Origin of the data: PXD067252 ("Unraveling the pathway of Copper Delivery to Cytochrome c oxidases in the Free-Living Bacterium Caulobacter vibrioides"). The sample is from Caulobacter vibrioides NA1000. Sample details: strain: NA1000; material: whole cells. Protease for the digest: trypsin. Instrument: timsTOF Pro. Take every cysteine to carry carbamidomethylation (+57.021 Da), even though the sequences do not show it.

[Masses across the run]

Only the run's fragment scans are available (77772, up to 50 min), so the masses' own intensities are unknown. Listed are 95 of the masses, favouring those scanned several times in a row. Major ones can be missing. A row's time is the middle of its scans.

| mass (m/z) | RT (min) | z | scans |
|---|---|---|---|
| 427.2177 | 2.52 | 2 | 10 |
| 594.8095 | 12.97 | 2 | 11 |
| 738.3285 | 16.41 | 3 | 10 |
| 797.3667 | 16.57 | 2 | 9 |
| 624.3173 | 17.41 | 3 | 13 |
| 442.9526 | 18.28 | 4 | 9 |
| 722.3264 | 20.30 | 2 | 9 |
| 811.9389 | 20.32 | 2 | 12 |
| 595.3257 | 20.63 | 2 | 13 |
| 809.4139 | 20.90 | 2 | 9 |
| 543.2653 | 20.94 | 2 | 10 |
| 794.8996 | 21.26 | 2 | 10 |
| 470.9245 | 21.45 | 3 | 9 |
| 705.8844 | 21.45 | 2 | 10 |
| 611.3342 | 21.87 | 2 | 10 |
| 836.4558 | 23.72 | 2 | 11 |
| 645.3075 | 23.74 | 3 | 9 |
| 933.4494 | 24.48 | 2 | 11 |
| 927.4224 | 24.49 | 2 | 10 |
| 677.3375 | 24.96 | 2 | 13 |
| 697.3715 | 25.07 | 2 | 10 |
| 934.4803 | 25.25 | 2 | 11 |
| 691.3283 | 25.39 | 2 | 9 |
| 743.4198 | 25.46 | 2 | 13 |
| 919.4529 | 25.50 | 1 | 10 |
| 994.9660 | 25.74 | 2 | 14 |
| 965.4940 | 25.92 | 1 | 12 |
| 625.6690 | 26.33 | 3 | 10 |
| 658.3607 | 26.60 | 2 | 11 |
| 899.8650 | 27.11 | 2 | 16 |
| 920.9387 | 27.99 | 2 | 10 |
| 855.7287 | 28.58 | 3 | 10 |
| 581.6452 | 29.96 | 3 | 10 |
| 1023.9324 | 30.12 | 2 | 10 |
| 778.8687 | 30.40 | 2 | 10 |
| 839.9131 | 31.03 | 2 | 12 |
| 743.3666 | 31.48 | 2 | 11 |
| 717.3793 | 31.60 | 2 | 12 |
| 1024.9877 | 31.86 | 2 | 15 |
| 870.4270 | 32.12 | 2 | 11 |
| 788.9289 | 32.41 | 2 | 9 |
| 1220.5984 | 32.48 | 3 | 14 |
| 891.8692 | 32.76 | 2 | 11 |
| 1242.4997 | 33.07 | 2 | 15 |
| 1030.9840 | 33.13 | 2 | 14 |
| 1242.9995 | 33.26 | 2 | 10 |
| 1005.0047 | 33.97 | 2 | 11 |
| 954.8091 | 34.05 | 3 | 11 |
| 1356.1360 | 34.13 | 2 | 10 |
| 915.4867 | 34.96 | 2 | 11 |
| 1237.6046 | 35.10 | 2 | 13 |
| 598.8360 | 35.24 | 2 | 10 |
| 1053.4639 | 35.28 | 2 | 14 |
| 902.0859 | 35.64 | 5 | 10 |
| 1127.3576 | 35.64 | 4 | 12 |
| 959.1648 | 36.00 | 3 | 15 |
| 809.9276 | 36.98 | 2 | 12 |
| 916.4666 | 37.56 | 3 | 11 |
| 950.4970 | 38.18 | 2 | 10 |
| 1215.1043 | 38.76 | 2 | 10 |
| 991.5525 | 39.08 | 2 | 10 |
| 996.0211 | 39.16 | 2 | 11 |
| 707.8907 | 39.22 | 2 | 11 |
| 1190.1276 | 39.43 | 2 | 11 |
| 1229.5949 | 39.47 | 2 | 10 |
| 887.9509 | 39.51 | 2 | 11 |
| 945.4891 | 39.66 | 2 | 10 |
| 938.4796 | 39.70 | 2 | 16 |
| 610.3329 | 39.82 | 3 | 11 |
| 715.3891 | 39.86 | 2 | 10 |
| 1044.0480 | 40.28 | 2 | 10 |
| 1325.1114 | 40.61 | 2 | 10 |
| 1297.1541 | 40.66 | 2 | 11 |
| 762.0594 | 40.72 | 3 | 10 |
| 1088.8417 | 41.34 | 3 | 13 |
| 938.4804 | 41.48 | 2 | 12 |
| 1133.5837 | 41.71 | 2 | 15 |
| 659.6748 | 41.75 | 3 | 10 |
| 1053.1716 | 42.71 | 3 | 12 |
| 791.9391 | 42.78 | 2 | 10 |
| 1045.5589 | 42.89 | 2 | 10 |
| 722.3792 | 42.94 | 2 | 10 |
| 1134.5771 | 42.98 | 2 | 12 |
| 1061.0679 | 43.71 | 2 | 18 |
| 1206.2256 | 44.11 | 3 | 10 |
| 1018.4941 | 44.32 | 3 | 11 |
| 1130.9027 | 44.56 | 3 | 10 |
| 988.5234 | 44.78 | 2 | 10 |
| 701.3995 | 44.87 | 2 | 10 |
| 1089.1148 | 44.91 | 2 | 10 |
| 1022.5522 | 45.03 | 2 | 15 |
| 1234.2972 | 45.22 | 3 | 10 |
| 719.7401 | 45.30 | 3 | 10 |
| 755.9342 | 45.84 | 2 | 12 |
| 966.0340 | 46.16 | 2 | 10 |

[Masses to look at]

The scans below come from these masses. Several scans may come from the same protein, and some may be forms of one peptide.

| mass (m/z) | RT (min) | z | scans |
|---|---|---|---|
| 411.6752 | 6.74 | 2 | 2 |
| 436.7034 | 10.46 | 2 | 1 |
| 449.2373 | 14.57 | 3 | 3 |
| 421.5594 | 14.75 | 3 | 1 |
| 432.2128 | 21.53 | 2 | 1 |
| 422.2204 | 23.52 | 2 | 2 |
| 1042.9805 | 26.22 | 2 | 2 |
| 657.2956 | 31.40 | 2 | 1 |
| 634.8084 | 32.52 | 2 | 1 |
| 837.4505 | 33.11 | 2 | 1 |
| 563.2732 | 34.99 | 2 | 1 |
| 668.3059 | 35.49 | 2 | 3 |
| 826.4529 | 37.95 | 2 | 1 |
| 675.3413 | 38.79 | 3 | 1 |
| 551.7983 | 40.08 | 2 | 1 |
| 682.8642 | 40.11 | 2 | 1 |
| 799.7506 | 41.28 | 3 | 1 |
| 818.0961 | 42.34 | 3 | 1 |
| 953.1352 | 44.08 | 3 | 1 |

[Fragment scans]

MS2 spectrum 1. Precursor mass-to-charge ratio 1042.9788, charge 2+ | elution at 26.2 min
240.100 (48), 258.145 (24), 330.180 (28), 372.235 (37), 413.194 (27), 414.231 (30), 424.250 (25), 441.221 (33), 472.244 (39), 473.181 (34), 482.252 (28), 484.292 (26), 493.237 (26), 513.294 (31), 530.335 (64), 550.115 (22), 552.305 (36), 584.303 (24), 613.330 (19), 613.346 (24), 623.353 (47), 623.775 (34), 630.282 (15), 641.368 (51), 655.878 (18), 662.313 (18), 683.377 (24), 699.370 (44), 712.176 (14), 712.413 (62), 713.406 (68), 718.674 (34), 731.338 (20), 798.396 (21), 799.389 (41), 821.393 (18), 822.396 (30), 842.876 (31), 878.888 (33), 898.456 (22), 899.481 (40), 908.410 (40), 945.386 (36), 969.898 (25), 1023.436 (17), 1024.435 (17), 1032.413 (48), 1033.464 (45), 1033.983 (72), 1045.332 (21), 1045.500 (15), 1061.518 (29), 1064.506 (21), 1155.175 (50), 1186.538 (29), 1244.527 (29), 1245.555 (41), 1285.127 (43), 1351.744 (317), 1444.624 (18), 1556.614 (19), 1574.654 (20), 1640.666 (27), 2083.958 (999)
Leading candidate: none found

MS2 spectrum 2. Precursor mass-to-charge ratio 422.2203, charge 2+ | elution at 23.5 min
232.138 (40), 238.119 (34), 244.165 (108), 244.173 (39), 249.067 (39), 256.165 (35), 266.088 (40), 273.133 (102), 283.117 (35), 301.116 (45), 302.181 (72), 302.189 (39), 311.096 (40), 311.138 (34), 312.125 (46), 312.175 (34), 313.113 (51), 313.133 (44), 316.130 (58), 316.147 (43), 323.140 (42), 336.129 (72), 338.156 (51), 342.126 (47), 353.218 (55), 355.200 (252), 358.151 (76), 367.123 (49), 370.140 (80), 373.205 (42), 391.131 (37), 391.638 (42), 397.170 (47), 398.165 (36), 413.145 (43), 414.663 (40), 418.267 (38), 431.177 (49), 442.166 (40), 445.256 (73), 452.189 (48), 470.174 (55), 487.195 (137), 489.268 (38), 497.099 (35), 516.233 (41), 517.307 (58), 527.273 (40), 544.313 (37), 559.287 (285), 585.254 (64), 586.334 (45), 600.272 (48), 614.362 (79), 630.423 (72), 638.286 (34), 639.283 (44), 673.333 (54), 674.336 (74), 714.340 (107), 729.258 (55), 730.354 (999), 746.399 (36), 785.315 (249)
Leading candidate: IGNWEPK
Reliability: 99%
Protein: Multimodular transpeptidase-transglycosylase PbpX (pbpX, A0A0H3C6C5)
Peak assignments:
232.138 40 n/a
238.119 34 n/a
244.165 108 y2
244.173 39 n/a
249.067 39 n/a
256.165 35 n/a
266.088 40 n/a
273.133 102 n/a
283.117 35 n/a
301.116 45 n/a
302.181 72 n/a
302.189 39 n/a
311.096 40 n/a
311.138 34 n/a
312.125 46 n/a
312.175 34 n/a
313.113 51 n/a
313.133 44 n/a
316.130 58 n/a
316.147 43 n/a
323.140 42 n/a
336.129 72 n/a
338.156 51 n/a
342.126 47 n/a
353.218 55 n/a
355.200 252 y3-H2O
358.151 76 int GNW
367.123 49 n/a
370.140 80 n/a
373.205 42 y3
391.131 37 n/a
391.638 42 n/a
397.170 47 n/a
398.165 36 n/a
413.145 43 n/a
414.663 40 n/a
418.267 38 n/a
431.177 49 n/a
442.166 40 n/a
445.256 73 n/a
452.189 48 n/a
470.174 55 n/a
487.195 137 int GNWE
489.268 38 n/a
497.099 35 n/a
516.233 41 n/a
517.307 58 n/a
527.273 40 n/a
544.313 37 n/a
559.287 285 y4
585.254 64 n/a
586.334 45 n/a
600.272 48 b5
614.362 79 n/a
630.423 72 n/a
638.286 34 n/a
639.283 44 n/a
673.333 54 y5
674.336 74 n/a
714.340 107 n/a
729.258 55 n/a
730.354 999 y6
746.399 36 n/a
785.315 249 n/a

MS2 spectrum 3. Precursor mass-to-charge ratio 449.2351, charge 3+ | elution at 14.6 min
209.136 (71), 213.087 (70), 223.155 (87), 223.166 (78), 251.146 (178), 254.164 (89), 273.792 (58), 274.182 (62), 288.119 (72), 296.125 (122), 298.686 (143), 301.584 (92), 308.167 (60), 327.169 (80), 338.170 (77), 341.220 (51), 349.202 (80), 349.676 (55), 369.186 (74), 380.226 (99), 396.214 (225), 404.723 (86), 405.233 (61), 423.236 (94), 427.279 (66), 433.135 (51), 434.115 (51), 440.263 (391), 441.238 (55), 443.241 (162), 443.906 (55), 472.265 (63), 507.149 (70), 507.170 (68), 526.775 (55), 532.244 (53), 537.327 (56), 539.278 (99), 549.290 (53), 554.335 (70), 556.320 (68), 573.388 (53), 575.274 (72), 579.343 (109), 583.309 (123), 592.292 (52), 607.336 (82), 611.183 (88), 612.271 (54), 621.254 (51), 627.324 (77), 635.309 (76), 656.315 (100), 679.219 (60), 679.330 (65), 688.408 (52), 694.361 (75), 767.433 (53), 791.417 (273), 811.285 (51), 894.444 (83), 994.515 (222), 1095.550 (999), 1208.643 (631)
Leading candidate: HITGEPDRPPAR
Reliability: 99%
Protein: Formyl-CoA transferase (CC_3562, Q9A2J9)
Peak assignments:
209.136 71 n/a
213.087 70 int PD
223.155 87 a2
223.166 78 n/a
251.146 178 b2
254.164 89 n/a
273.792 58 n/a
274.182 62 n/a
288.119 72 int TGE
296.125 122 n/a
298.686 143 y5++
301.584 92 n/a
308.167 60 n/a
327.169 80 n/a
338.170 77 n/a
341.220 51 n/a
349.202 80 n/a
349.676 55 n/a
369.186 74 int PDR
380.226 99 n/a
396.214 225 y7-NH3++
404.723 86 y7++
405.233 61 n/a
423.236 94 y4-NH3
427.279 66 n/a
433.135 51 n/a
434.115 51 n/a
440.263 391 y4
441.238 55 n/a
443.241 162 p-H2O+++
443.906 55 n/a
472.265 63 n/a
507.149 70 n/a
507.170 68 n/a
526.775 55 n/a
532.244 53 n/a
537.327 56 n/a
539.278 99 y10-H2O++
549.290 53 n/a
554.335 70 n/a
556.320 68 n/a
573.388 53 n/a
575.274 72 n/a
579.343 109 y5-NH3
583.309 123 n/a
592.292 52 n/a
607.336 82 n/a
611.183 88 n/a
612.271 54 n/a
621.254 51 n/a
627.324 77 n/a
635.309 76 b6
656.315 100 n/a
679.219 60 n/a
679.330 65 n/a
688.408 52 n/a
694.361 75 y6-NH3
767.433 53 n/a
791.417 273 y7-NH3
811.285 51 n/a
894.444 83 n/a
994.515 222 y9
1095.550 999 y10
1208.643 631 y11

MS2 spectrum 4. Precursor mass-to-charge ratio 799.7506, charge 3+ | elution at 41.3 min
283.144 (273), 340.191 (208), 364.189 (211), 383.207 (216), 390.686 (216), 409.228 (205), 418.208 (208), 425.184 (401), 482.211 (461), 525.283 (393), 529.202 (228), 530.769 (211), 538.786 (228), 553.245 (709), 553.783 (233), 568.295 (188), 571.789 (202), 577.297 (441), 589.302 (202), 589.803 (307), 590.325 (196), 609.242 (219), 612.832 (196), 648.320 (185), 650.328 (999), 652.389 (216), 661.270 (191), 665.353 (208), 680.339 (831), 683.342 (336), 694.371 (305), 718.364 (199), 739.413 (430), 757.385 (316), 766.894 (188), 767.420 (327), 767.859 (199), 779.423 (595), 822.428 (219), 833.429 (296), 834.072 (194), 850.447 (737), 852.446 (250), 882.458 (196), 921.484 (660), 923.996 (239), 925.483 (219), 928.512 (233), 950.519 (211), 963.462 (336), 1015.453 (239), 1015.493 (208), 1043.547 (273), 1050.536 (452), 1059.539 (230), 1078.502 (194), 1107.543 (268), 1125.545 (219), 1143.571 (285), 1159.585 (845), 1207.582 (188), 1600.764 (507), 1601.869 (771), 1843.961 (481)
Leading candidate: YFNKPANQLTIGEAALLAGM(+15.99)MK
Reliability: 50%
Also possible: YFNKPANQLTIGEAALLAGMM(+15.99)K (45%)
Protein: Multimodular transpeptidase-transglycosylase PbpX (pbpX, A0A0H3C6C5)
Peak assignments for the first candidate:
283.144 273 a2
340.191 208 n/a
364.189 211 n/a
383.207 216 n/a
390.686 216 n/a
409.228 205 n/a
418.208 208 b7++
425.184 401 b3
482.211 461 y4
525.283 393 n/a
529.202 228 n/a
530.769 211 n/a
538.786 228 b9++
553.245 709 y5
553.783 233 n/a
568.295 188 n/a
571.789 202 n/a
577.297 441 n/a
589.302 202 b10++
589.803 307 n/a
590.325 196 n/a
609.242 219 n/a
612.832 196 n/a
648.320 185 n/a
650.328 999 b5
652.389 216 n/a
661.270 191 n/a
665.353 208 b12-H2O++
680.339 831 n/a
683.342 336 n/a
694.371 305 n/a
718.364 199 n/a
739.413 430 n/a
757.385 316 n/a
766.894 188 n/a
767.420 327 n/a
767.859 199 n/a
779.423 595 y7
822.428 219 n/a
833.429 296 y8-NH3
834.072 194 n/a
850.447 737 y8
852.446 250 n/a
882.458 196 n/a
921.484 660 y9
923.996 239 n/a
925.483 219 n/a
928.512 233 n/a
950.519 211 n/a
963.462 336 b8
1015.453 239 n/a
1015.493 208 n/a
1043.547 273 y11-CH4SO
1050.536 452 y10
1059.539 230 b9-NH3
1078.502 194 n/a
1107.543 268 y11
1125.545 219 n/a
1143.571 285 n/a
1159.585 845 b10-H2O
1207.582 188 n/a
1600.764 507 n/a
1601.869 771 n/a
1843.961 481 n/a

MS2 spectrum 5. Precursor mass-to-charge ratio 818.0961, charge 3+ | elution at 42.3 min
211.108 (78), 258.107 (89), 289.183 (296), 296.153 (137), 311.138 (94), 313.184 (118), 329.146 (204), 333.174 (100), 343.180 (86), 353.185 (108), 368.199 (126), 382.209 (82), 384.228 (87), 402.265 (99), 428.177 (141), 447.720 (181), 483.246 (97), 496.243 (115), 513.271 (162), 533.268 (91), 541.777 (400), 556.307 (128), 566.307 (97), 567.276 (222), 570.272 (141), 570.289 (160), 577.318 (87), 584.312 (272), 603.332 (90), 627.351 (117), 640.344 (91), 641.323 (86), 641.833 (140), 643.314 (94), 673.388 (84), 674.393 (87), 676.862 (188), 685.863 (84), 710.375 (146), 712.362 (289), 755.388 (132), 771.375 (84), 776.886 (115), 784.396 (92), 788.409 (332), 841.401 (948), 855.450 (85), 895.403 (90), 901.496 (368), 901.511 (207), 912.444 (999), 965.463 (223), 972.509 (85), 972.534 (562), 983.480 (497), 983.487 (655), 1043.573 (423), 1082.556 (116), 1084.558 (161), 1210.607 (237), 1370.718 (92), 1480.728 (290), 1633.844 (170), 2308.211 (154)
Leading candidate: QAIAEAQEAAVQAQAALDAEALAAK
Reliability: 99%
Protein: Uncharacterized protein (CCNA_03888, A0A0H3ICY1)
Peak assignments:
211.108 78 n/a
258.107 89 int QE
289.183 296 y3
296.153 137 n/a
311.138 94 n/a
313.184 118 b3
329.146 204 int EAQ
333.174 100 n/a
343.180 86 n/a
353.185 108 n/a
368.199 126 n/a
382.209 82 n/a
384.228 87 b4
402.265 99 y4
428.177 141 n/a
447.720 181 n/a
483.246 97 n/a
496.243 115 b5-NH3
513.271 162 b5
533.268 91 n/a
541.777 400 n/a
556.307 128 a6
566.307 97 n/a
567.276 222 b6-NH3
570.272 141 n/a
570.289 160 n/a
577.318 87 y12-H2O++
584.312 272 b6
603.332 90 n/a
627.351 117 n/a
640.344 91 n/a
641.323 86 n/a
641.833 140 n/a
643.314 94 n/a
673.388 84 y7
674.393 87 n/a
676.862 188 y14-H2O++
685.863 84 y14++
710.375 146 n/a
712.362 289 b7
755.388 132 n/a
771.375 84 y8-NH3
776.886 115 n/a
784.396 92 n/a
788.409 332 y8
841.401 948 b8
855.450 85 n/a
895.403 90 b9-NH3
901.496 368 y9
901.511 207 n/a
912.444 999 b9
965.463 223 b10-H2O
972.509 85 n/a
972.534 562 y10
983.480 497 b10
983.487 655 n/a
1043.573 423 y11
1082.556 116 b11
1084.558 161 n/a
1210.607 237 b12
1370.718 92 y14
1480.728 290 b15
1633.844 170 n/a
2308.211 154 n/a

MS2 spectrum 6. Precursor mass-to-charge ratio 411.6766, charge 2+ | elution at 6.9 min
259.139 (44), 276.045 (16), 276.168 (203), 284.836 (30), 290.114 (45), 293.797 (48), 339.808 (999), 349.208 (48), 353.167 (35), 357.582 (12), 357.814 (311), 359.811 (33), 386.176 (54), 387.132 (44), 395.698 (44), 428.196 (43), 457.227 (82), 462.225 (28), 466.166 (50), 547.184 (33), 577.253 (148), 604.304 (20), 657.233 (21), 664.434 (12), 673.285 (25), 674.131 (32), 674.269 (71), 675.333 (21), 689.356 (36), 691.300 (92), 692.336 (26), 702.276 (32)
Leading candidate: MNDADTR
Reliability: 99%
Protein: PaaI-family thioesterase (CCNA_03761, A0A0H3CFV5)
Peak assignments:
259.139 44 y2-NH3
276.045 16 n/a
276.168 203 y2
284.836 30 n/a
290.114 45 n/a
293.797 48 n/a
339.808 999 n/a
349.208 48 n/a
353.167 35 n/a
357.582 12 n/a
357.814 311 n/a
359.811 33 n/a
386.176 54 n/a
387.132 44 n/a
395.698 44 n/a
428.196 43 n/a
457.227 82 n/a
462.225 28 y4
466.166 50 n/a
547.184 33 b5
577.253 148 y5
604.304 20 n/a
657.233 21 n/a
664.434 12 n/a
673.285 25 y6-H2O
674.131 32 n/a
674.269 71 y6-NH3
675.333 21 n/a
689.356 36 n/a
691.300 92 y6
692.336 26 n/a
702.276 32 n/a

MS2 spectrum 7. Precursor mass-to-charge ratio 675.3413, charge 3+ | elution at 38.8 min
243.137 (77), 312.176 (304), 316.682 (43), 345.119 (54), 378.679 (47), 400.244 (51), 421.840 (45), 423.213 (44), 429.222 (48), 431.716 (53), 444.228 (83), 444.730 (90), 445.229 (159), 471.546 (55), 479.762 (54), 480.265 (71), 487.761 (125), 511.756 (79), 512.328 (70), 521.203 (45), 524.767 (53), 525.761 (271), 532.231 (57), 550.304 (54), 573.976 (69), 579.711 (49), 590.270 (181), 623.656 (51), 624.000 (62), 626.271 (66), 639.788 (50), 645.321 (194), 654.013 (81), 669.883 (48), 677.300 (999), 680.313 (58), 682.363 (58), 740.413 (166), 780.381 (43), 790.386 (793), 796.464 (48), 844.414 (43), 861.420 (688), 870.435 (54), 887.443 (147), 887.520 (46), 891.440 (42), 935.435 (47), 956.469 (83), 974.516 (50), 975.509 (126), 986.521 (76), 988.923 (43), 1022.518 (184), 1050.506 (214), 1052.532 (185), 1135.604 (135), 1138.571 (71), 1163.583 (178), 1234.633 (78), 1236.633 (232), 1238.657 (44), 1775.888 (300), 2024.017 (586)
Leading candidate: IEIRPMM(+15.99)YLALSYDHR
Reliability: 95%
Protein: Dihydrolipoyllysine-residue succinyltransferase component of 2-oxoglutarate dehydrogenase complex (sucB, A0A0H3C529)
Peak assignments:
243.137 77 b2
312.176 304 y2
316.682 43 n/a
345.119 54 n/a
378.679 47 n/a
400.244 51 n/a
421.840 45 n/a
423.213 44 n/a
429.222 48 n/a
431.716 53 n/a
444.228 83 b7++
444.730 90 b7++ isotope
445.229 159 n/a
471.546 55 n/a
479.762 54 n/a
480.265 71 n/a
487.761 125 y8++
511.756 79 n/a
512.328 70 b4
521.203 45 n/a
524.767 53 n/a
525.761 271 b8++
532.231 57 n/a
550.304 54 n/a
573.976 69 n/a
579.711 49 n/a
590.270 181 y4
623.656 51 n/a
624.000 62 n/a
626.271 66 n/a
639.788 50 n/a
645.321 194 n/a
654.013 81 p-CH4SO+++
669.883 48 n/a
677.300 999 y5
680.313 58 n/a
682.363 58 n/a
740.413 166 b6
780.381 43 n/a
790.386 793 y6
796.464 48 n/a
844.414 43 n/a
861.420 688 y7
870.435 54 b7-NH3
887.443 147 b7
887.520 46 n/a
891.440 42 y14++
935.435 47 n/a
956.469 83 n/a
974.516 50 y8
975.509 126 n/a
986.521 76 b8-CH4SO
988.923 43 n/a
1022.518 184 a8
1050.506 214 b8
1052.532 185 n/a
1135.604 135 a9
1138.571 71 n/a
1163.583 178 b9
1234.633 78 b10
1236.633 232 n/a
1238.657 44 n/a
1775.888 300 n/a
2024.017 586 p

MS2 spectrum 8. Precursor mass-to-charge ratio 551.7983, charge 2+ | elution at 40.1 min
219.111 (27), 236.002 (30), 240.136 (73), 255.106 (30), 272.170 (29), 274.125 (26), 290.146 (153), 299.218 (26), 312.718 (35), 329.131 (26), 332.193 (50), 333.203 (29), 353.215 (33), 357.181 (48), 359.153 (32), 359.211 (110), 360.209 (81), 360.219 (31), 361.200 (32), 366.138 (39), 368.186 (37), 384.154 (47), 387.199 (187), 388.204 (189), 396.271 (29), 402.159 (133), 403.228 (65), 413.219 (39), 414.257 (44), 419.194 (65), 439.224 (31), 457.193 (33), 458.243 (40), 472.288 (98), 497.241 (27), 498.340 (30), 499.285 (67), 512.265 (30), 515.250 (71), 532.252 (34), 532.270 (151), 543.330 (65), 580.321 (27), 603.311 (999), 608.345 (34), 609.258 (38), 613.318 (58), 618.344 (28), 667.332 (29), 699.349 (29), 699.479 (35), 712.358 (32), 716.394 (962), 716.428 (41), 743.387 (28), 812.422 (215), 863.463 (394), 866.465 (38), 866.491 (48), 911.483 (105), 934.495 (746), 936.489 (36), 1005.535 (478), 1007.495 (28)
Leading candidate: PAAFIAIEDR
Reliability: 99%
Protein: Multimodular transpeptidase-transglycosylase PbpX (pbpX, A0A0H3C6C5)
Peak assignments:
219.111 27 int AF
236.002 30 n/a
240.136 73 b3
255.106 30 n/a
272.170 29 n/a
274.125 26 n/a
290.146 153 y2
299.218 26 n/a
312.718 35 n/a
329.131 26 n/a
332.193 50 n/a
333.203 29 n/a
353.215 33 n/a
357.181 48 n/a
359.153 32 n/a
359.211 110 n/a
360.209 81 n/a
360.219 31 n/a
361.200 32 n/a
366.138 39 n/a
368.186 37 n/a
384.154 47 n/a
387.199 187 b4
388.204 189 n/a
396.271 29 n/a
402.159 133 y3-NH3
403.228 65 n/a
413.219 39 n/a
414.257 44 n/a
419.194 65 y3
439.224 31 n/a
457.193 33 n/a
458.243 40 n/a
472.288 98 n/a
497.241 27 n/a
498.340 30 n/a
499.285 67 n/a
512.265 30 n/a
515.250 71 y4-NH3
532.252 34 n/a
532.270 151 y4
543.330 65 n/a
580.321 27 n/a
603.311 999 y5
608.345 34 n/a
609.258 38 n/a
613.318 58 n/a
618.344 28 n/a
667.332 29 n/a
699.349 29 n/a
699.479 35 n/a
712.358 32 n/a
716.394 962 y6
716.428 41 n/a
743.387 28 n/a
812.422 215 n/a
863.463 394 y7
866.465 38 n/a
866.491 48 n/a
911.483 105 n/a
934.495 746 y8
936.489 36 n/a
1005.535 478 y9
1007.495 28 n/a

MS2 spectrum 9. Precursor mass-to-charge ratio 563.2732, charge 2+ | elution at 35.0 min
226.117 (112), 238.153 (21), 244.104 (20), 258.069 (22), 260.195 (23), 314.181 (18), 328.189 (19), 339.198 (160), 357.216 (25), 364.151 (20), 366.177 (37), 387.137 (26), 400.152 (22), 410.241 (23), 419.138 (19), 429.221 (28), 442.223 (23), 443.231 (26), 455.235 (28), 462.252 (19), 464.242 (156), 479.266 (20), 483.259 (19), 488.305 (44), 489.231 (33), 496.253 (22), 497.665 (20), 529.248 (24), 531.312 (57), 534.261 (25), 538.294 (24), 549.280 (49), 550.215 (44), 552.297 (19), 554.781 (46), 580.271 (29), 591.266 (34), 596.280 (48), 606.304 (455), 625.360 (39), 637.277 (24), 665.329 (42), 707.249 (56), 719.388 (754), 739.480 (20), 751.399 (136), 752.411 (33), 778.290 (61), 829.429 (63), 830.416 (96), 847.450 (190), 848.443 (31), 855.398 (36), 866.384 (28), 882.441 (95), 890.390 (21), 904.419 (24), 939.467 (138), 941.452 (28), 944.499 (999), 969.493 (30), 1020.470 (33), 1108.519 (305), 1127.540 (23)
Leading candidate: WGMGYEALAK
Reliability: 90%
Protein: Formyl-CoA transferase (CC_3562, Q9A2J9)
Peak assignments:
226.117 112 n/a
238.153 21 n/a
244.104 20 b2
258.069 22 n/a
260.195 23 n/a
314.181 18 n/a
328.189 19 n/a
339.198 160 n/a
357.216 25 n/a
364.151 20 n/a
366.177 37 n/a
387.137 26 n/a
400.152 22 n/a
410.241 23 n/a
419.138 19 n/a
429.221 28 n/a
442.223 23 n/a
443.231 26 n/a
455.235 28 n/a
462.252 19 n/a
464.242 156 n/a
479.266 20 n/a
483.259 19 n/a
488.305 44 n/a
489.231 33 n/a
496.253 22 n/a
497.665 20 n/a
529.248 24 n/a
531.312 57 y5
534.261 25 n/a
538.294 24 n/a
549.280 49 n/a
550.215 44 n/a
552.297 19 n/a
554.781 46 n/a
580.271 29 n/a
591.266 34 n/a
596.280 48 n/a
606.304 455 n/a
625.360 39 n/a
637.277 24 n/a
665.329 42 n/a
707.249 56 n/a
719.388 754 n/a
739.480 20 n/a
751.399 136 y7
752.411 33 n/a
778.290 61 n/a
829.429 63 n/a
830.416 96 n/a
847.450 190 n/a
848.443 31 n/a
855.398 36 n/a
866.384 28 n/a
882.441 95 y8
890.390 21 b8-H2O
904.419 24 n/a
939.467 138 y9
941.452 28 n/a
944.499 999 n/a
969.493 30 n/a
1020.470 33 n/a
1108.519 305 n/a
1127.540 23 n/a

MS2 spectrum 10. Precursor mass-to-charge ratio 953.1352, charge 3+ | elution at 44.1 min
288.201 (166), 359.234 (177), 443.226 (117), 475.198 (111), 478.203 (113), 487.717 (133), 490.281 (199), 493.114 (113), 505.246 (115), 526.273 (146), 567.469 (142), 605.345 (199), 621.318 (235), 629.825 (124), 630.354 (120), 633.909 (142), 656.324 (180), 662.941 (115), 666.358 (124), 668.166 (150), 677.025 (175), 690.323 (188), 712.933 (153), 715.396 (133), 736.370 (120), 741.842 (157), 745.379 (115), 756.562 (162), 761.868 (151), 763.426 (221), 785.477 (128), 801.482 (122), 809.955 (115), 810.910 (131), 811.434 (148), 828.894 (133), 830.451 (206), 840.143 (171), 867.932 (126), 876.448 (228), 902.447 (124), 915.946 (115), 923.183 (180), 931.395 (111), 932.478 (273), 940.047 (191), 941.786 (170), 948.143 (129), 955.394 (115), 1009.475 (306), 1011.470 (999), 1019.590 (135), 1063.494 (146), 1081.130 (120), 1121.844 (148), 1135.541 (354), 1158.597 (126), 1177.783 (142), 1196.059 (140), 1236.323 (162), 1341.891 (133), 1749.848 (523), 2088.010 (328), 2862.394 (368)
Leading candidate: LKEAQNSAAMLTTFNEVDMSAVM(+15.99)ALR
Reliability: 45%
Also possible: LKEAQNSAAMLTTFNEVDM(+15.99)SAVMALR (45%)
Protein: Dihydrolipoyllysine-residue succinyltransferase component of 2-oxoglutarate dehydrogenase complex (sucB, A0A0H3C529)
Peak assignments for the first candidate:
288.201 166 y2
359.234 177 y3
443.226 117 n/a
475.198 111 n/a
478.203 113 n/a
487.717 133 n/a
490.281 199 n/a
493.114 113 n/a
505.246 115 y9++
526.273 146 n/a
567.469 142 n/a
605.345 199 y5
621.318 235 b12-NH3++
629.825 124 b12++
630.354 120 n/a
633.909 142 n/a
656.324 180 n/a
662.941 115 n/a
666.358 124 b6-H2O
668.166 150 n/a
677.025 175 n/a
690.323 188 n/a
712.933 153 n/a
715.396 133 n/a
736.370 120 n/a
741.842 157 n/a
745.379 115 b14-NH3++
756.562 162 n/a
761.868 151 n/a
763.426 221 y7
785.477 128 n/a
801.482 122 n/a
809.955 115 n/a
810.910 131 b15++
811.434 148 n/a
828.894 133 n/a
830.451 206 y8-CH4SO
840.143 171 n/a
867.932 126 n/a
876.448 228 y8-H2O
902.447 124 n/a
915.946 115 b17-H2O++
923.183 180 n/a
931.395 111 n/a
932.478 273 n/a
940.047 191 n/a
941.786 170 n/a
948.143 129 n/a
955.394 115 n/a
1009.475 306 y9
1011.470 999 n/a
1019.590 135 n/a
1063.494 146 n/a
1081.130 120 n/a
1121.844 148 n/a
1135.541 354 y21-H2O++
1158.597 126 n/a
1177.783 142 n/a
1196.059 140 n/a
1236.323 162 n/a
1341.891 133 n/a
1749.848 523 b16
2088.010 328 n/a
2862.394 368 n/a

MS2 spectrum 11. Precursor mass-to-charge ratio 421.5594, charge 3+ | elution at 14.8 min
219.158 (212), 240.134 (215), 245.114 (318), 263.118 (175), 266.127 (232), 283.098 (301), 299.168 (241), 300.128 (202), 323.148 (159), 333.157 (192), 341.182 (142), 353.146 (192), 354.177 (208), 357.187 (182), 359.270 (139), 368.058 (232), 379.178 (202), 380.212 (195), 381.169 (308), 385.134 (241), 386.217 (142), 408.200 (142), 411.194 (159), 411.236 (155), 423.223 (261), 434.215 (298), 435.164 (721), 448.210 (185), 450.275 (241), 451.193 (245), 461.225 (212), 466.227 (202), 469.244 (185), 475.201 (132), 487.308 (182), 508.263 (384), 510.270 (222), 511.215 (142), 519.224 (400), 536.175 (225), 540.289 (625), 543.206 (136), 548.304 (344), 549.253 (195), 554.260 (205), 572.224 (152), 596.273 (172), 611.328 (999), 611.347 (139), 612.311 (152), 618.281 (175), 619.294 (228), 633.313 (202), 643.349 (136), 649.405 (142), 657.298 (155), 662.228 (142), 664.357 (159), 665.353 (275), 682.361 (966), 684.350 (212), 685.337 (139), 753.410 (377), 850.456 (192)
Leading candidate: LQGNPAAAAGHGAK
Reliability: 99%
Protein: Spermidine/putrescine transport system permease protein potC (CCNA_03236, A0A0H3CED6)
Peak assignments:
219.158 212 n/a
240.134 215 int PAA
245.114 318 n/a
263.118 175 n/a
266.127 232 int AGH
283.098 301 n/a
299.168 241 b3
300.128 202 n/a
323.148 159 int AGHG
333.157 192 n/a
341.182 142 n/a
353.146 192 n/a
354.177 208 int NPAA
357.187 182 n/a
359.270 139 n/a
368.058 232 n/a
379.178 202 n/a
380.212 195 n/a
381.169 308 n/a
385.134 241 n/a
386.217 142 n/a
408.200 142 n/a
411.194 159 n/a
411.236 155 n/a
423.223 261 n/a
434.215 298 n/a
435.164 721 n/a
448.210 185 n/a
450.275 241 n/a
451.193 245 n/a
461.225 212 n/a
466.227 202 n/a
469.244 185 y5
475.201 132 n/a
487.308 182 n/a
508.263 384 n/a
510.270 222 b5
511.215 142 n/a
519.224 400 n/a
536.175 225 n/a
540.289 625 y6
543.206 136 n/a
548.304 344 n/a
549.253 195 n/a
554.260 205 n/a
572.224 152 n/a
596.273 172 n/a
611.328 999 y7
611.347 139 n/a
612.311 152 n/a
618.281 175 n/a
619.294 228 n/a
633.313 202 n/a
643.349 136 n/a
649.405 142 n/a
657.298 155 n/a
662.228 142 n/a
664.357 159 n/a
665.353 275 n/a
682.361 966 y8
684.350 212 n/a
685.337 139 n/a
753.410 377 y9
850.456 192 y10

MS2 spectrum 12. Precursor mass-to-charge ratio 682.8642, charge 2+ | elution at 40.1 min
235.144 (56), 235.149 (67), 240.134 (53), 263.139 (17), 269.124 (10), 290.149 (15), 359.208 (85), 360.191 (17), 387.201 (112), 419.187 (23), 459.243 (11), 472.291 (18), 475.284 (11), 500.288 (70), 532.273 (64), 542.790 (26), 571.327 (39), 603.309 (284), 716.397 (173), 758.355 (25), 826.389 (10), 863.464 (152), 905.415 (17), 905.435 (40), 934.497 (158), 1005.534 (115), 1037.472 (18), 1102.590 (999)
Against scan 8, this peptide measures about 262.13 Da heavier. The peaks in common include scan 8's y2, y3, y4, y5, y6, y7, y8 and y9.
Leading candidate: YVPAAFIAIEDR
Reliability: 99%
Protein: Multimodular transpeptidase-transglycosylase PbpX (pbpX, A0A0H3C6C5)
Peak assignments:
235.144 56 a2
235.149 67 n/a
240.134 53 int PAA
263.139 17 b2
269.124 10 n/a
290.149 15 y2
359.208 85 n/a
360.191 17 b3
387.201 112 int PAAF
419.187 23 y3
459.243 11 y8-NH3++
472.291 18 n/a
475.284 11 n/a
500.288 70 int PAAFI
532.273 64 y4
542.790 26 y10-H2O++
571.327 39 int PAAFIA
603.309 284 y5
716.397 173 y6
758.355 25 n/a
826.389 10 n/a
863.464 152 y7
905.415 17 n/a
905.435 40 n/a
934.497 158 y8
1005.534 115 y9
1037.472 18 n/a
1102.590 999 y10

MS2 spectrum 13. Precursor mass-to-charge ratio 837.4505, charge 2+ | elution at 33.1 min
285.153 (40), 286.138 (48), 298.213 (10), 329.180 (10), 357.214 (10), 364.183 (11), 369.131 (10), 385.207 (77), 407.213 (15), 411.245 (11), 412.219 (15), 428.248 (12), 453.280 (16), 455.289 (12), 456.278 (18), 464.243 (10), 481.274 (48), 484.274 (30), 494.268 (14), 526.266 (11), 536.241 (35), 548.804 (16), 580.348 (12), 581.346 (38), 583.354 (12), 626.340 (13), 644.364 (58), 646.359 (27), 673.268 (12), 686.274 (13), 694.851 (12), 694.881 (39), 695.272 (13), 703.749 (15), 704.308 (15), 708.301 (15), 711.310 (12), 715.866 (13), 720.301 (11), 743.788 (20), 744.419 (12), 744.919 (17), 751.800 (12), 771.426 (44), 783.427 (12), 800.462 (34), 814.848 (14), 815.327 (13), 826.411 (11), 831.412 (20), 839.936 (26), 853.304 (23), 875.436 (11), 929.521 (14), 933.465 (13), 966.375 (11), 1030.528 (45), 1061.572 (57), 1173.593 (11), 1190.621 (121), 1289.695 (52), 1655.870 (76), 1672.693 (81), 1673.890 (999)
Leading candidate: ADVVVENFRPGTLEK
Reliability: 99%
Protein: Formyl-CoA transferase (CC_3562, Q9A2J9)
Peak assignments:
285.153 40 n/a
286.138 48 b3
298.213 10 int VVV
329.180 10 n/a
357.214 10 a4
364.183 11 n/a
369.131 10 n/a
385.207 77 b4
407.213 15 n/a
411.245 11 n/a
412.219 15 n/a
428.248 12 n/a
453.280 16 n/a
455.289 12 n/a
456.278 18 a5
464.243 10 n/a
481.274 48 n/a
484.274 30 b5
494.268 14 n/a
526.266 11 n/a
536.241 35 n/a
548.804 16 n/a
580.348 12 n/a
581.346 38 n/a
583.354 12 n/a
626.340 13 y6-H2O
644.364 58 y6
646.359 27 n/a
673.268 12 n/a
686.274 13 n/a
694.851 12 n/a
694.881 39 y12++
695.272 13 n/a
703.749 15 n/a
704.308 15 n/a
708.301 15 n/a
711.310 12 n/a
715.866 13 n/a
720.301 11 n/a
743.788 20 n/a
744.419 12 y13++
744.919 17 y13++ isotope
751.800 12 n/a
771.426 44 n/a
783.427 12 y7-NH3
800.462 34 y7
814.848 14 n/a
815.327 13 n/a
826.411 11 n/a
831.412 20 n/a
839.936 26 n/a
853.304 23 n/a
875.436 11 n/a
929.521 14 y8-H2O
933.465 13 n/a
966.375 11 n/a
1030.528 45 b9
1061.572 57 y9
1173.593 11 y10-NH3
1190.621 121 y10
1289.695 52 y11
1655.870 76 n/a
1672.693 81 n/a
1673.890 999 p

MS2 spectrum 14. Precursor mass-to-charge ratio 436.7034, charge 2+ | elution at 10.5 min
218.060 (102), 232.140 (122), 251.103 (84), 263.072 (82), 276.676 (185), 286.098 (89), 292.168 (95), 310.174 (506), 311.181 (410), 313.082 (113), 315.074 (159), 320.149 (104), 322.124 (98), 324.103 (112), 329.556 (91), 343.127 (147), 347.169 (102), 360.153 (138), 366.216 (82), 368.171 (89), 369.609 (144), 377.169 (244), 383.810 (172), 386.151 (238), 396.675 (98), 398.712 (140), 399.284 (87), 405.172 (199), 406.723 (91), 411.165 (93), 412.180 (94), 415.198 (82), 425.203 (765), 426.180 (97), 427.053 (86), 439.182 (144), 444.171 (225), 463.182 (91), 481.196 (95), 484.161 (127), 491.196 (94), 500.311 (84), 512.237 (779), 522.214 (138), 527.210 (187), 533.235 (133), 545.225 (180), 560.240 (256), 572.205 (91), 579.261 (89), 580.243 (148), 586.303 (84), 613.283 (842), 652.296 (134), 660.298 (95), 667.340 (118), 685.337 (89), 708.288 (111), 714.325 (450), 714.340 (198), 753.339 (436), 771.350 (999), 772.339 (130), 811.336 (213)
Leading candidate: TGTTSDYK
Reliability: 99%
Protein: Multimodular transpeptidase-transglycosylase PbpX (pbpX, A0A0H3C6C5)
Peak assignments:
218.060 102 n/a
232.140 122 n/a
251.103 84 n/a
263.072 82 n/a
276.676 185 n/a
286.098 89 n/a
292.168 95 n/a
310.174 506 y2
311.181 410 n/a
313.082 113 n/a
315.074 159 n/a
320.149 104 n/a
322.124 98 n/a
324.103 112 n/a
329.556 91 n/a
343.127 147 n/a
347.169 102 n/a
360.153 138 n/a
366.216 82 n/a
368.171 89 n/a
369.609 144 n/a
377.169 244 y7-H2O++
383.810 172 n/a
386.151 238 n/a
396.675 98 n/a
398.712 140 n/a
399.284 87 n/a
405.172 199 n/a
406.723 91 n/a
411.165 93 n/a
412.180 94 n/a
415.198 82 n/a
425.203 765 y3
426.180 97 n/a
427.053 86 n/a
439.182 144 n/a
444.171 225 n/a
463.182 91 n/a
481.196 95 n/a
484.161 127 n/a
491.196 94 n/a
500.311 84 n/a
512.237 779 y4
522.214 138 n/a
527.210 187 n/a
533.235 133 n/a
545.225 180 b6-H2O
560.240 256 n/a
572.205 91 n/a
579.261 89 n/a
580.243 148 n/a
586.303 84 n/a
613.283 842 y5
652.296 134 n/a
660.298 95 n/a
667.340 118 n/a
685.337 89 n/a
708.288 111 b7-H2O
714.325 450 y6
714.340 198 n/a
753.339 436 y7-H2O
771.350 999 y7
772.339 130 n/a
811.336 213 n/a

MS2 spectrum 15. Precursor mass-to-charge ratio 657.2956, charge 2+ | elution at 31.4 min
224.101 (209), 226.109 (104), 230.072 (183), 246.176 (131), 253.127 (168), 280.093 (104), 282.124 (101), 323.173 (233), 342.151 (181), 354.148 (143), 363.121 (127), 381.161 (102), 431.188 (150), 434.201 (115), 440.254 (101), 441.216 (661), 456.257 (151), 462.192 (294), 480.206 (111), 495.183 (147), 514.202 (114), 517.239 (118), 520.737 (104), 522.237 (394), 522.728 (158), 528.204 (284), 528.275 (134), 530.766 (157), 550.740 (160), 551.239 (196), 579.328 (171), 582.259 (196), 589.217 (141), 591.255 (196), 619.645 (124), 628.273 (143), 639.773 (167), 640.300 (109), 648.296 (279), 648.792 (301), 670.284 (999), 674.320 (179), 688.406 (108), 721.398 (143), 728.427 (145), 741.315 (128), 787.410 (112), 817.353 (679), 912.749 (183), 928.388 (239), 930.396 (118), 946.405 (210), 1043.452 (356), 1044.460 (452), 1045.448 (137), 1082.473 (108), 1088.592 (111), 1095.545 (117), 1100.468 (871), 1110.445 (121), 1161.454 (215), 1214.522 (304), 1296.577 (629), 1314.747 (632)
Leading candidate: VNGPEFNDYMK
Reliability: 99%
Protein: Alcohol dehydrogenase (CCNA_03181, A0A0H3CCH1)
Peak assignments:
224.101 209 n/a
226.109 104 n/a
230.072 183 n/a
246.176 131 n/a
253.127 168 b3-H2O
280.093 104 n/a
282.124 101 n/a
323.173 233 n/a
342.151 181 n/a
354.148 143 n/a
363.121 127 n/a
381.161 102 n/a
431.188 150 n/a
434.201 115 n/a
440.254 101 n/a
441.216 661 y3
456.257 151 n/a
462.192 294 n/a
480.206 111 b5-NH3
495.183 147 n/a
514.202 114 n/a
517.239 118 n/a
520.737 104 n/a
522.237 394 y8++
522.728 158 n/a
528.204 284 n/a
528.275 134 n/a
530.766 157 n/a
550.740 160 y9++
551.239 196 y9++ isotope
579.328 171 n/a
582.259 196 n/a
589.217 141 n/a
591.255 196 n/a
619.645 124 n/a
628.273 143 n/a
639.773 167 n/a
640.300 109 n/a
648.296 279 p-H2O++
648.792 301 p-NH3++
670.284 999 y5
674.320 179 n/a
688.406 108 n/a
721.398 143 n/a
728.427 145 n/a
741.315 128 b7-NH3
787.410 112 n/a
817.353 679 y6
912.749 183 n/a
928.388 239 y7-H2O
930.396 118 n/a
946.405 210 y7
1043.452 356 y8
1044.460 452 y8 isotope
1045.448 137 n/a
1082.473 108 y9-H2O
1088.592 111 n/a
1095.545 117 n/a
1100.468 871 y9
1110.445 121 n/a
1161.454 215 n/a
1214.522 304 y10
1296.577 629 n/a
1314.747 632 n/a

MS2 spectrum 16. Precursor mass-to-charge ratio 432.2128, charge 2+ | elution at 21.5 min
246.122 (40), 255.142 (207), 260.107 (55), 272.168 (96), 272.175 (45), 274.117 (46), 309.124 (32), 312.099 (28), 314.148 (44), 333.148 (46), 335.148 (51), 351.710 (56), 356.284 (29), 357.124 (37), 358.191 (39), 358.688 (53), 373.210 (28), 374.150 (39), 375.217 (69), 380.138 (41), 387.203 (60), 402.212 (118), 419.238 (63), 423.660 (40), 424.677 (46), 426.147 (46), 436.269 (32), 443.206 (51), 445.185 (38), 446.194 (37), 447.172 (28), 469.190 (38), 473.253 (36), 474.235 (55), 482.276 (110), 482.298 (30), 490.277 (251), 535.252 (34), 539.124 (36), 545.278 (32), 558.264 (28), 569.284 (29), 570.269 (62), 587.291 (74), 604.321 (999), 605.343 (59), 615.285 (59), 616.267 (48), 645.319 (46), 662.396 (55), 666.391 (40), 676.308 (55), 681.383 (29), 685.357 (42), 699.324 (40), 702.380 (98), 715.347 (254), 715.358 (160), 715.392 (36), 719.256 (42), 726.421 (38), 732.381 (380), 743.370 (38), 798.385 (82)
Leading candidate: MQNAFPR
Reliability: 99%
Protein: Formyl-CoA transferase (CC_3562, Q9A2J9)
Peak assignments:
246.122 40 n/a
255.142 207 y2-NH3
260.107 55 b2
272.168 96 n/a
272.175 45 y2
274.117 46 n/a
309.124 32 n/a
312.099 28 n/a
314.148 44 int QNA
333.148 46 n/a
335.148 51 n/a
351.710 56 n/a
356.284 29 n/a
357.124 37 b3-NH3
358.191 39 n/a
358.688 53 n/a
373.210 28 n/a
374.150 39 b3
375.217 69 n/a
380.138 41 n/a
387.203 60 n/a
402.212 118 y3-NH3
419.238 63 y3
423.660 40 n/a
424.677 46 n/a
426.147 46 n/a
436.269 32 n/a
443.206 51 n/a
445.185 38 b4
446.194 37 n/a
447.172 28 n/a
469.190 38 n/a
473.253 36 y4-NH3
474.235 55 n/a
482.276 110 n/a
482.298 30 n/a
490.277 251 y4
535.252 34 n/a
539.124 36 n/a
545.278 32 n/a
558.264 28 n/a
569.284 29 n/a
570.269 62 n/a
587.291 74 y5-NH3
604.321 999 y5
605.343 59 n/a
615.285 59 n/a
616.267 48 n/a
645.319 46 n/a
662.396 55 n/a
666.391 40 n/a
676.308 55 n/a
681.383 29 n/a
685.357 42 n/a
699.324 40 n/a
702.380 98 n/a
715.347 254 y6-NH3
715.358 160 n/a
715.392 36 n/a
719.256 42 n/a
726.421 38 n/a
732.381 380 y6
743.370 38 n/a
798.385 82 n/a

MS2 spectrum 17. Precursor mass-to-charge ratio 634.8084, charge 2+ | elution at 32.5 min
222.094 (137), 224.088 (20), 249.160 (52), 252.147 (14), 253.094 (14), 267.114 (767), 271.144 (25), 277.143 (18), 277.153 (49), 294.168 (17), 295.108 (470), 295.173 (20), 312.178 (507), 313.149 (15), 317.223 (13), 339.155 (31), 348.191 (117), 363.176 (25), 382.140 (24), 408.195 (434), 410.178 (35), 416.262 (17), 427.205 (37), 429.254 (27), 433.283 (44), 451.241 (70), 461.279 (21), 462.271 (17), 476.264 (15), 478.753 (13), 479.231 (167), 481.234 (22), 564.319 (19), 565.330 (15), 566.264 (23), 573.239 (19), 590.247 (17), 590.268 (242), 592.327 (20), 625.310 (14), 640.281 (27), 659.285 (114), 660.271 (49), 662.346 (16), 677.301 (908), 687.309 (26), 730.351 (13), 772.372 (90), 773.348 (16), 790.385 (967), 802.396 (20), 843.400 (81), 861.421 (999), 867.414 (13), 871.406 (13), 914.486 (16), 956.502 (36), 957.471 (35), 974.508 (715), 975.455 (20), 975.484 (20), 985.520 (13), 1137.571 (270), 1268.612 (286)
Against scan 7, the neutral mass is about 755.40 Da lighter. Recurring here: that scan's y2, y4, y5, y6, y7 and y8. Moved by the same mass: that scan's b8 to 295.11 (b2 here), b10 to 479.23 (b4 here).
Leading candidate: MYLALSYDHR
Reliability: 99%
Protein: Dihydrolipoyllysine-residue succinyltransferase component of 2-oxoglutarate dehydrogenase complex (sucB, A0A0H3C529)
Peak assignments:
222.094 137 n/a
224.088 20 n/a
249.160 52 int YL-CO
252.147 14 n/a
253.094 14 int DH
267.114 767 a2
271.144 25 n/a
277.143 18 n/a
277.153 49 int YL
294.168 17 y2-H2O
295.108 470 b2
295.173 20 n/a
312.178 507 y2
313.149 15 n/a
317.223 13 n/a
339.155 31 y5++
348.191 117 int YLA
363.176 25 n/a
382.140 24 n/a
408.195 434 b3
410.178 35 y3-NH3
416.262 17 n/a
427.205 37 y3
429.254 27 n/a
433.283 44 n/a
451.241 70 a4
461.279 21 int YLAL
462.271 17 n/a
476.264 15 n/a
478.753 13 y8-H2O++
479.231 167 b4
481.234 22 n/a
564.319 19 n/a
565.330 15 n/a
566.264 23 n/a
573.239 19 y4-NH3
590.247 17 n/a
590.268 242 y4
592.327 20 n/a
625.310 14 n/a
640.281 27 n/a
659.285 114 y5-H2O
660.271 49 y5-NH3
662.346 16 n/a
677.301 908 y5
687.309 26 n/a
730.351 13 n/a
772.372 90 y6-H2O
773.348 16 n/a
790.385 967 y6
802.396 20 n/a
843.400 81 n/a
861.421 999 y7
867.414 13 n/a
871.406 13 n/a
914.486 16 n/a
956.502 36 y8-H2O
957.471 35 y8-NH3
974.508 715 y8
975.455 20 n/a
975.484 20 n/a
985.520 13 n/a
1137.571 270 y9
1268.612 286 p

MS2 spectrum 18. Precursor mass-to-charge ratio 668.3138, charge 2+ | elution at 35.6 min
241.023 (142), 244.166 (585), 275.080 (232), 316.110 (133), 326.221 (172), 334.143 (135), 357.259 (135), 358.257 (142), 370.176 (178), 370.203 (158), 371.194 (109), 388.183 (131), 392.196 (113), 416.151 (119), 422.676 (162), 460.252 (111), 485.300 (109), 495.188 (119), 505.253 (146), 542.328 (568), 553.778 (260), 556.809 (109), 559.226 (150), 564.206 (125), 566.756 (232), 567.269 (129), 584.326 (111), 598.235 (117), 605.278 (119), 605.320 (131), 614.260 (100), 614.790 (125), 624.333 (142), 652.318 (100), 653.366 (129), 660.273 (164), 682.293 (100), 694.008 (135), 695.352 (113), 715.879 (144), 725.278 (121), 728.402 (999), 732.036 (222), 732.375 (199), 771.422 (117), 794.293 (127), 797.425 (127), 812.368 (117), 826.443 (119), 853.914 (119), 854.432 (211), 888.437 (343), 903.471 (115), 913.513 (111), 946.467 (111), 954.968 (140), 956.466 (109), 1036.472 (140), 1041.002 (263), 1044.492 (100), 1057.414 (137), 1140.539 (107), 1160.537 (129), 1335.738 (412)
Leading candidate: GEFNCWGQLPK
Reliability: 99%
Protein: Alcohol dehydrogenase (CCNA_03181, A0A0H3CCH1)
Peak assignments:
241.023 142 n/a
244.166 585 y2
275.080 232 n/a
316.110 133 n/a
326.221 172 n/a
334.143 135 b3
357.259 135 n/a
358.257 142 n/a
370.176 178 n/a
370.203 158 n/a
371.194 109 n/a
388.183 131 n/a
392.196 113 n/a
416.151 119 n/a
422.676 162 n/a
460.252 111 n/a
485.300 109 y4
495.188 119 n/a
505.253 146 n/a
542.328 568 y5
553.778 260 n/a
556.809 109 n/a
559.226 150 n/a
564.206 125 n/a
566.756 232 y9-NH3++
567.269 129 n/a
584.326 111 n/a
598.235 117 n/a
605.278 119 n/a
605.320 131 n/a
614.260 100 n/a
614.790 125 n/a
624.333 142 n/a
652.318 100 n/a
653.366 129 n/a
660.273 164 n/a
682.293 100 n/a
694.008 135 n/a
695.352 113 n/a
715.879 144 n/a
725.278 121 n/a
728.402 999 y6
732.036 222 n/a
732.375 199 n/a
771.422 117 n/a
794.293 127 b6
797.425 127 n/a
812.368 117 n/a
826.443 119 n/a
853.914 119 n/a
854.432 211 n/a
888.437 343 y7
903.471 115 n/a
913.513 111 n/a
946.467 111 n/a
954.968 140 n/a
956.466 109 n/a
1036.472 140 n/a
1041.002 263 n/a
1044.492 100 n/a
1057.414 137 n/a
1140.539 107 n/a
1160.537 129 n/a
1335.738 412 n/a

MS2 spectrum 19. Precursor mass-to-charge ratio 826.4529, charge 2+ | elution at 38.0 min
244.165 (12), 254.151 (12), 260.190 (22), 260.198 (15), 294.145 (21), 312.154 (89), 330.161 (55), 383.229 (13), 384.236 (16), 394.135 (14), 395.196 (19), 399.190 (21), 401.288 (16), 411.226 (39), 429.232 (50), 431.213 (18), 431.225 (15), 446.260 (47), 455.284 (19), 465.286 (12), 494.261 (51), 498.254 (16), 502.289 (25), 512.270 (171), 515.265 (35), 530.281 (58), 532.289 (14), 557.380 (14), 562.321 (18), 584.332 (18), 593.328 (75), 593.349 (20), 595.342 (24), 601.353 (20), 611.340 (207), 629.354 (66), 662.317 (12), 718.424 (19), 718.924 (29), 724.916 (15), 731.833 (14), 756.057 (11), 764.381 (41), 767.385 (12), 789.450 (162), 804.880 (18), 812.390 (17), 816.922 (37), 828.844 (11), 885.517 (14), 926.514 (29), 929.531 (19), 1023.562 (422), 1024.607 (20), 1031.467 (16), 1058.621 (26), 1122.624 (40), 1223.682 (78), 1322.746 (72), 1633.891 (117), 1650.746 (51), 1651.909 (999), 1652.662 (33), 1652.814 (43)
Leading candidate: ESIVTVPHPVFGEIK
Reliability: 99%
Protein: Formyl-CoA transferase (CC_3562, Q9A2J9)
Peak assignments:
244.165 12 n/a
254.151 12 n/a
260.190 22 n/a
260.198 15 y2
294.145 21 n/a
312.154 89 b3-H2O
330.161 55 b3
383.229 13 n/a
384.236 16 n/a
394.135 14 n/a
395.196 19 n/a
399.190 21 n/a
401.288 16 n/a
411.226 39 b4-H2O
429.232 50 b4
431.213 18 n/a
431.225 15 n/a
446.260 47 y4
455.284 19 n/a
465.286 12 n/a
494.261 51 n/a
498.254 16 n/a
502.289 25 a5
512.270 171 b5-H2O
515.265 35 n/a
530.281 58 b5
532.289 14 n/a
557.380 14 n/a
562.321 18 n/a
584.332 18 n/a
593.328 75 y5
593.349 20 n/a
595.342 24 n/a
601.353 20 a6
611.340 207 b6-H2O
629.354 66 b6
662.317 12 n/a
718.424 19 y13++
718.924 29 y13++ isotope
724.916 15 n/a
731.833 14 n/a
756.057 11 n/a
764.381 41 n/a
767.385 12 n/a
789.450 162 y7
804.880 18 n/a
812.390 17 n/a
816.922 37 n/a
828.844 11 n/a
885.517 14 n/a
926.514 29 y8
929.531 19 n/a
1023.562 422 y9
1024.607 20 n/a
1031.467 16 n/a
1058.621 26 n/a
1122.624 40 y10
1223.682 78 y11
1322.746 72 y12
1633.891 117 n/a
1650.746 51 n/a
1651.909 999 p
1652.662 33 n/a
1652.814 43 n/a

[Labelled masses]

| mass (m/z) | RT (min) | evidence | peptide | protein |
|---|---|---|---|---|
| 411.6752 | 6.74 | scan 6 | MNDADTR | PaaI-family thioesterase (A0A0H3CFV5) |
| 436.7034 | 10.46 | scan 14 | TGTTSDYK | pbpX |
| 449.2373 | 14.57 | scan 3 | HITGEPDRPPAR | Formyl-CoA transferase (Q9A2J9) |
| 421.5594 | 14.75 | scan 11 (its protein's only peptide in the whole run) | LQGNPAAAAGHGAK | Spermidine/putrescine transport system permease protein potC (A0A0H3CED6) (rests on one peptide) |
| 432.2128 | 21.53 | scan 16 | MQNAFPR | Formyl-CoA transferase (Q9A2J9) |
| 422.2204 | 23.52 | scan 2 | IGNWEPK | pbpX |
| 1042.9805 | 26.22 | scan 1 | unknown | - |
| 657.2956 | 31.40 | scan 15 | VNGPEFNDYMK | Alcohol dehydrogenase (A0A0H3CCH1) |
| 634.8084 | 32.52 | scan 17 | MYLALSYDHR | sucB |
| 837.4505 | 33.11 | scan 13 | ADVVVENFRPGTLEK | Formyl-CoA transferase (Q9A2J9) |
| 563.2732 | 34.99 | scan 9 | WGMGYEALAK | Formyl-CoA transferase (Q9A2J9) |
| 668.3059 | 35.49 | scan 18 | GEFNCWGQLPK | Alcohol dehydrogenase (A0A0H3CCH1) |
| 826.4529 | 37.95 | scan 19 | ESIVTVPHPVFGEIK | Formyl-CoA transferase (Q9A2J9) |
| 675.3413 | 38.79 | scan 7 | IEIRPMM(+15.99)YLALSYDHR | sucB |
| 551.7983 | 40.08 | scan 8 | PAAFIAIEDR | pbpX |
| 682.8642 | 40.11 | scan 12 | YVPAAFIAIEDR | pbpX |
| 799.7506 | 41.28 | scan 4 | YFNKPANQLTIGEAALLAGM(+15.99)MK (site uncertain) | pbpX |
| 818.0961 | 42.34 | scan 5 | QAIAEAQEAAVQAQAALDAEALAAK | Uncharacterized protein (A0A0H3ICY1) |
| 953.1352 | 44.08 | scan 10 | LKEAQNSAAMLTTFNEVDMSAVM(+15.99)ALR (site uncertain) | sucB |

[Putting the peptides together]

- Scans 2, 4, 8, 12 and 14: 5 peptides of Multimodular transpeptidase-transglycosylase PbpX (pbpX, A0A0H3C6C5). These scans cover residues 92-103, 198-219, 394-400 and 546-553 of its 653 residues.
- Scans 3, 9, 13, 16 and 19: 5 peptides of Formyl-CoA transferase (CC_3562, Q9A2J9). These scans cover residues 125-149, 186-197 and 368-389 of its 433 residues.
- Scans 7, 10 and 17: 3 peptides of Dihydrolipoyllysine-residue succinyltransferase component of 2-oxoglutarate dehydrogenase complex (sucB, A0A0H3C529). These scans cover residues 189-214 and 359-374 of its 402 residues.
- Scans 15 and 18: 2 peptides of Alcohol dehydrogenase (CCNA_03181, A0A0H3CCH1). These scans cover residues 258-279 of its 424 residues.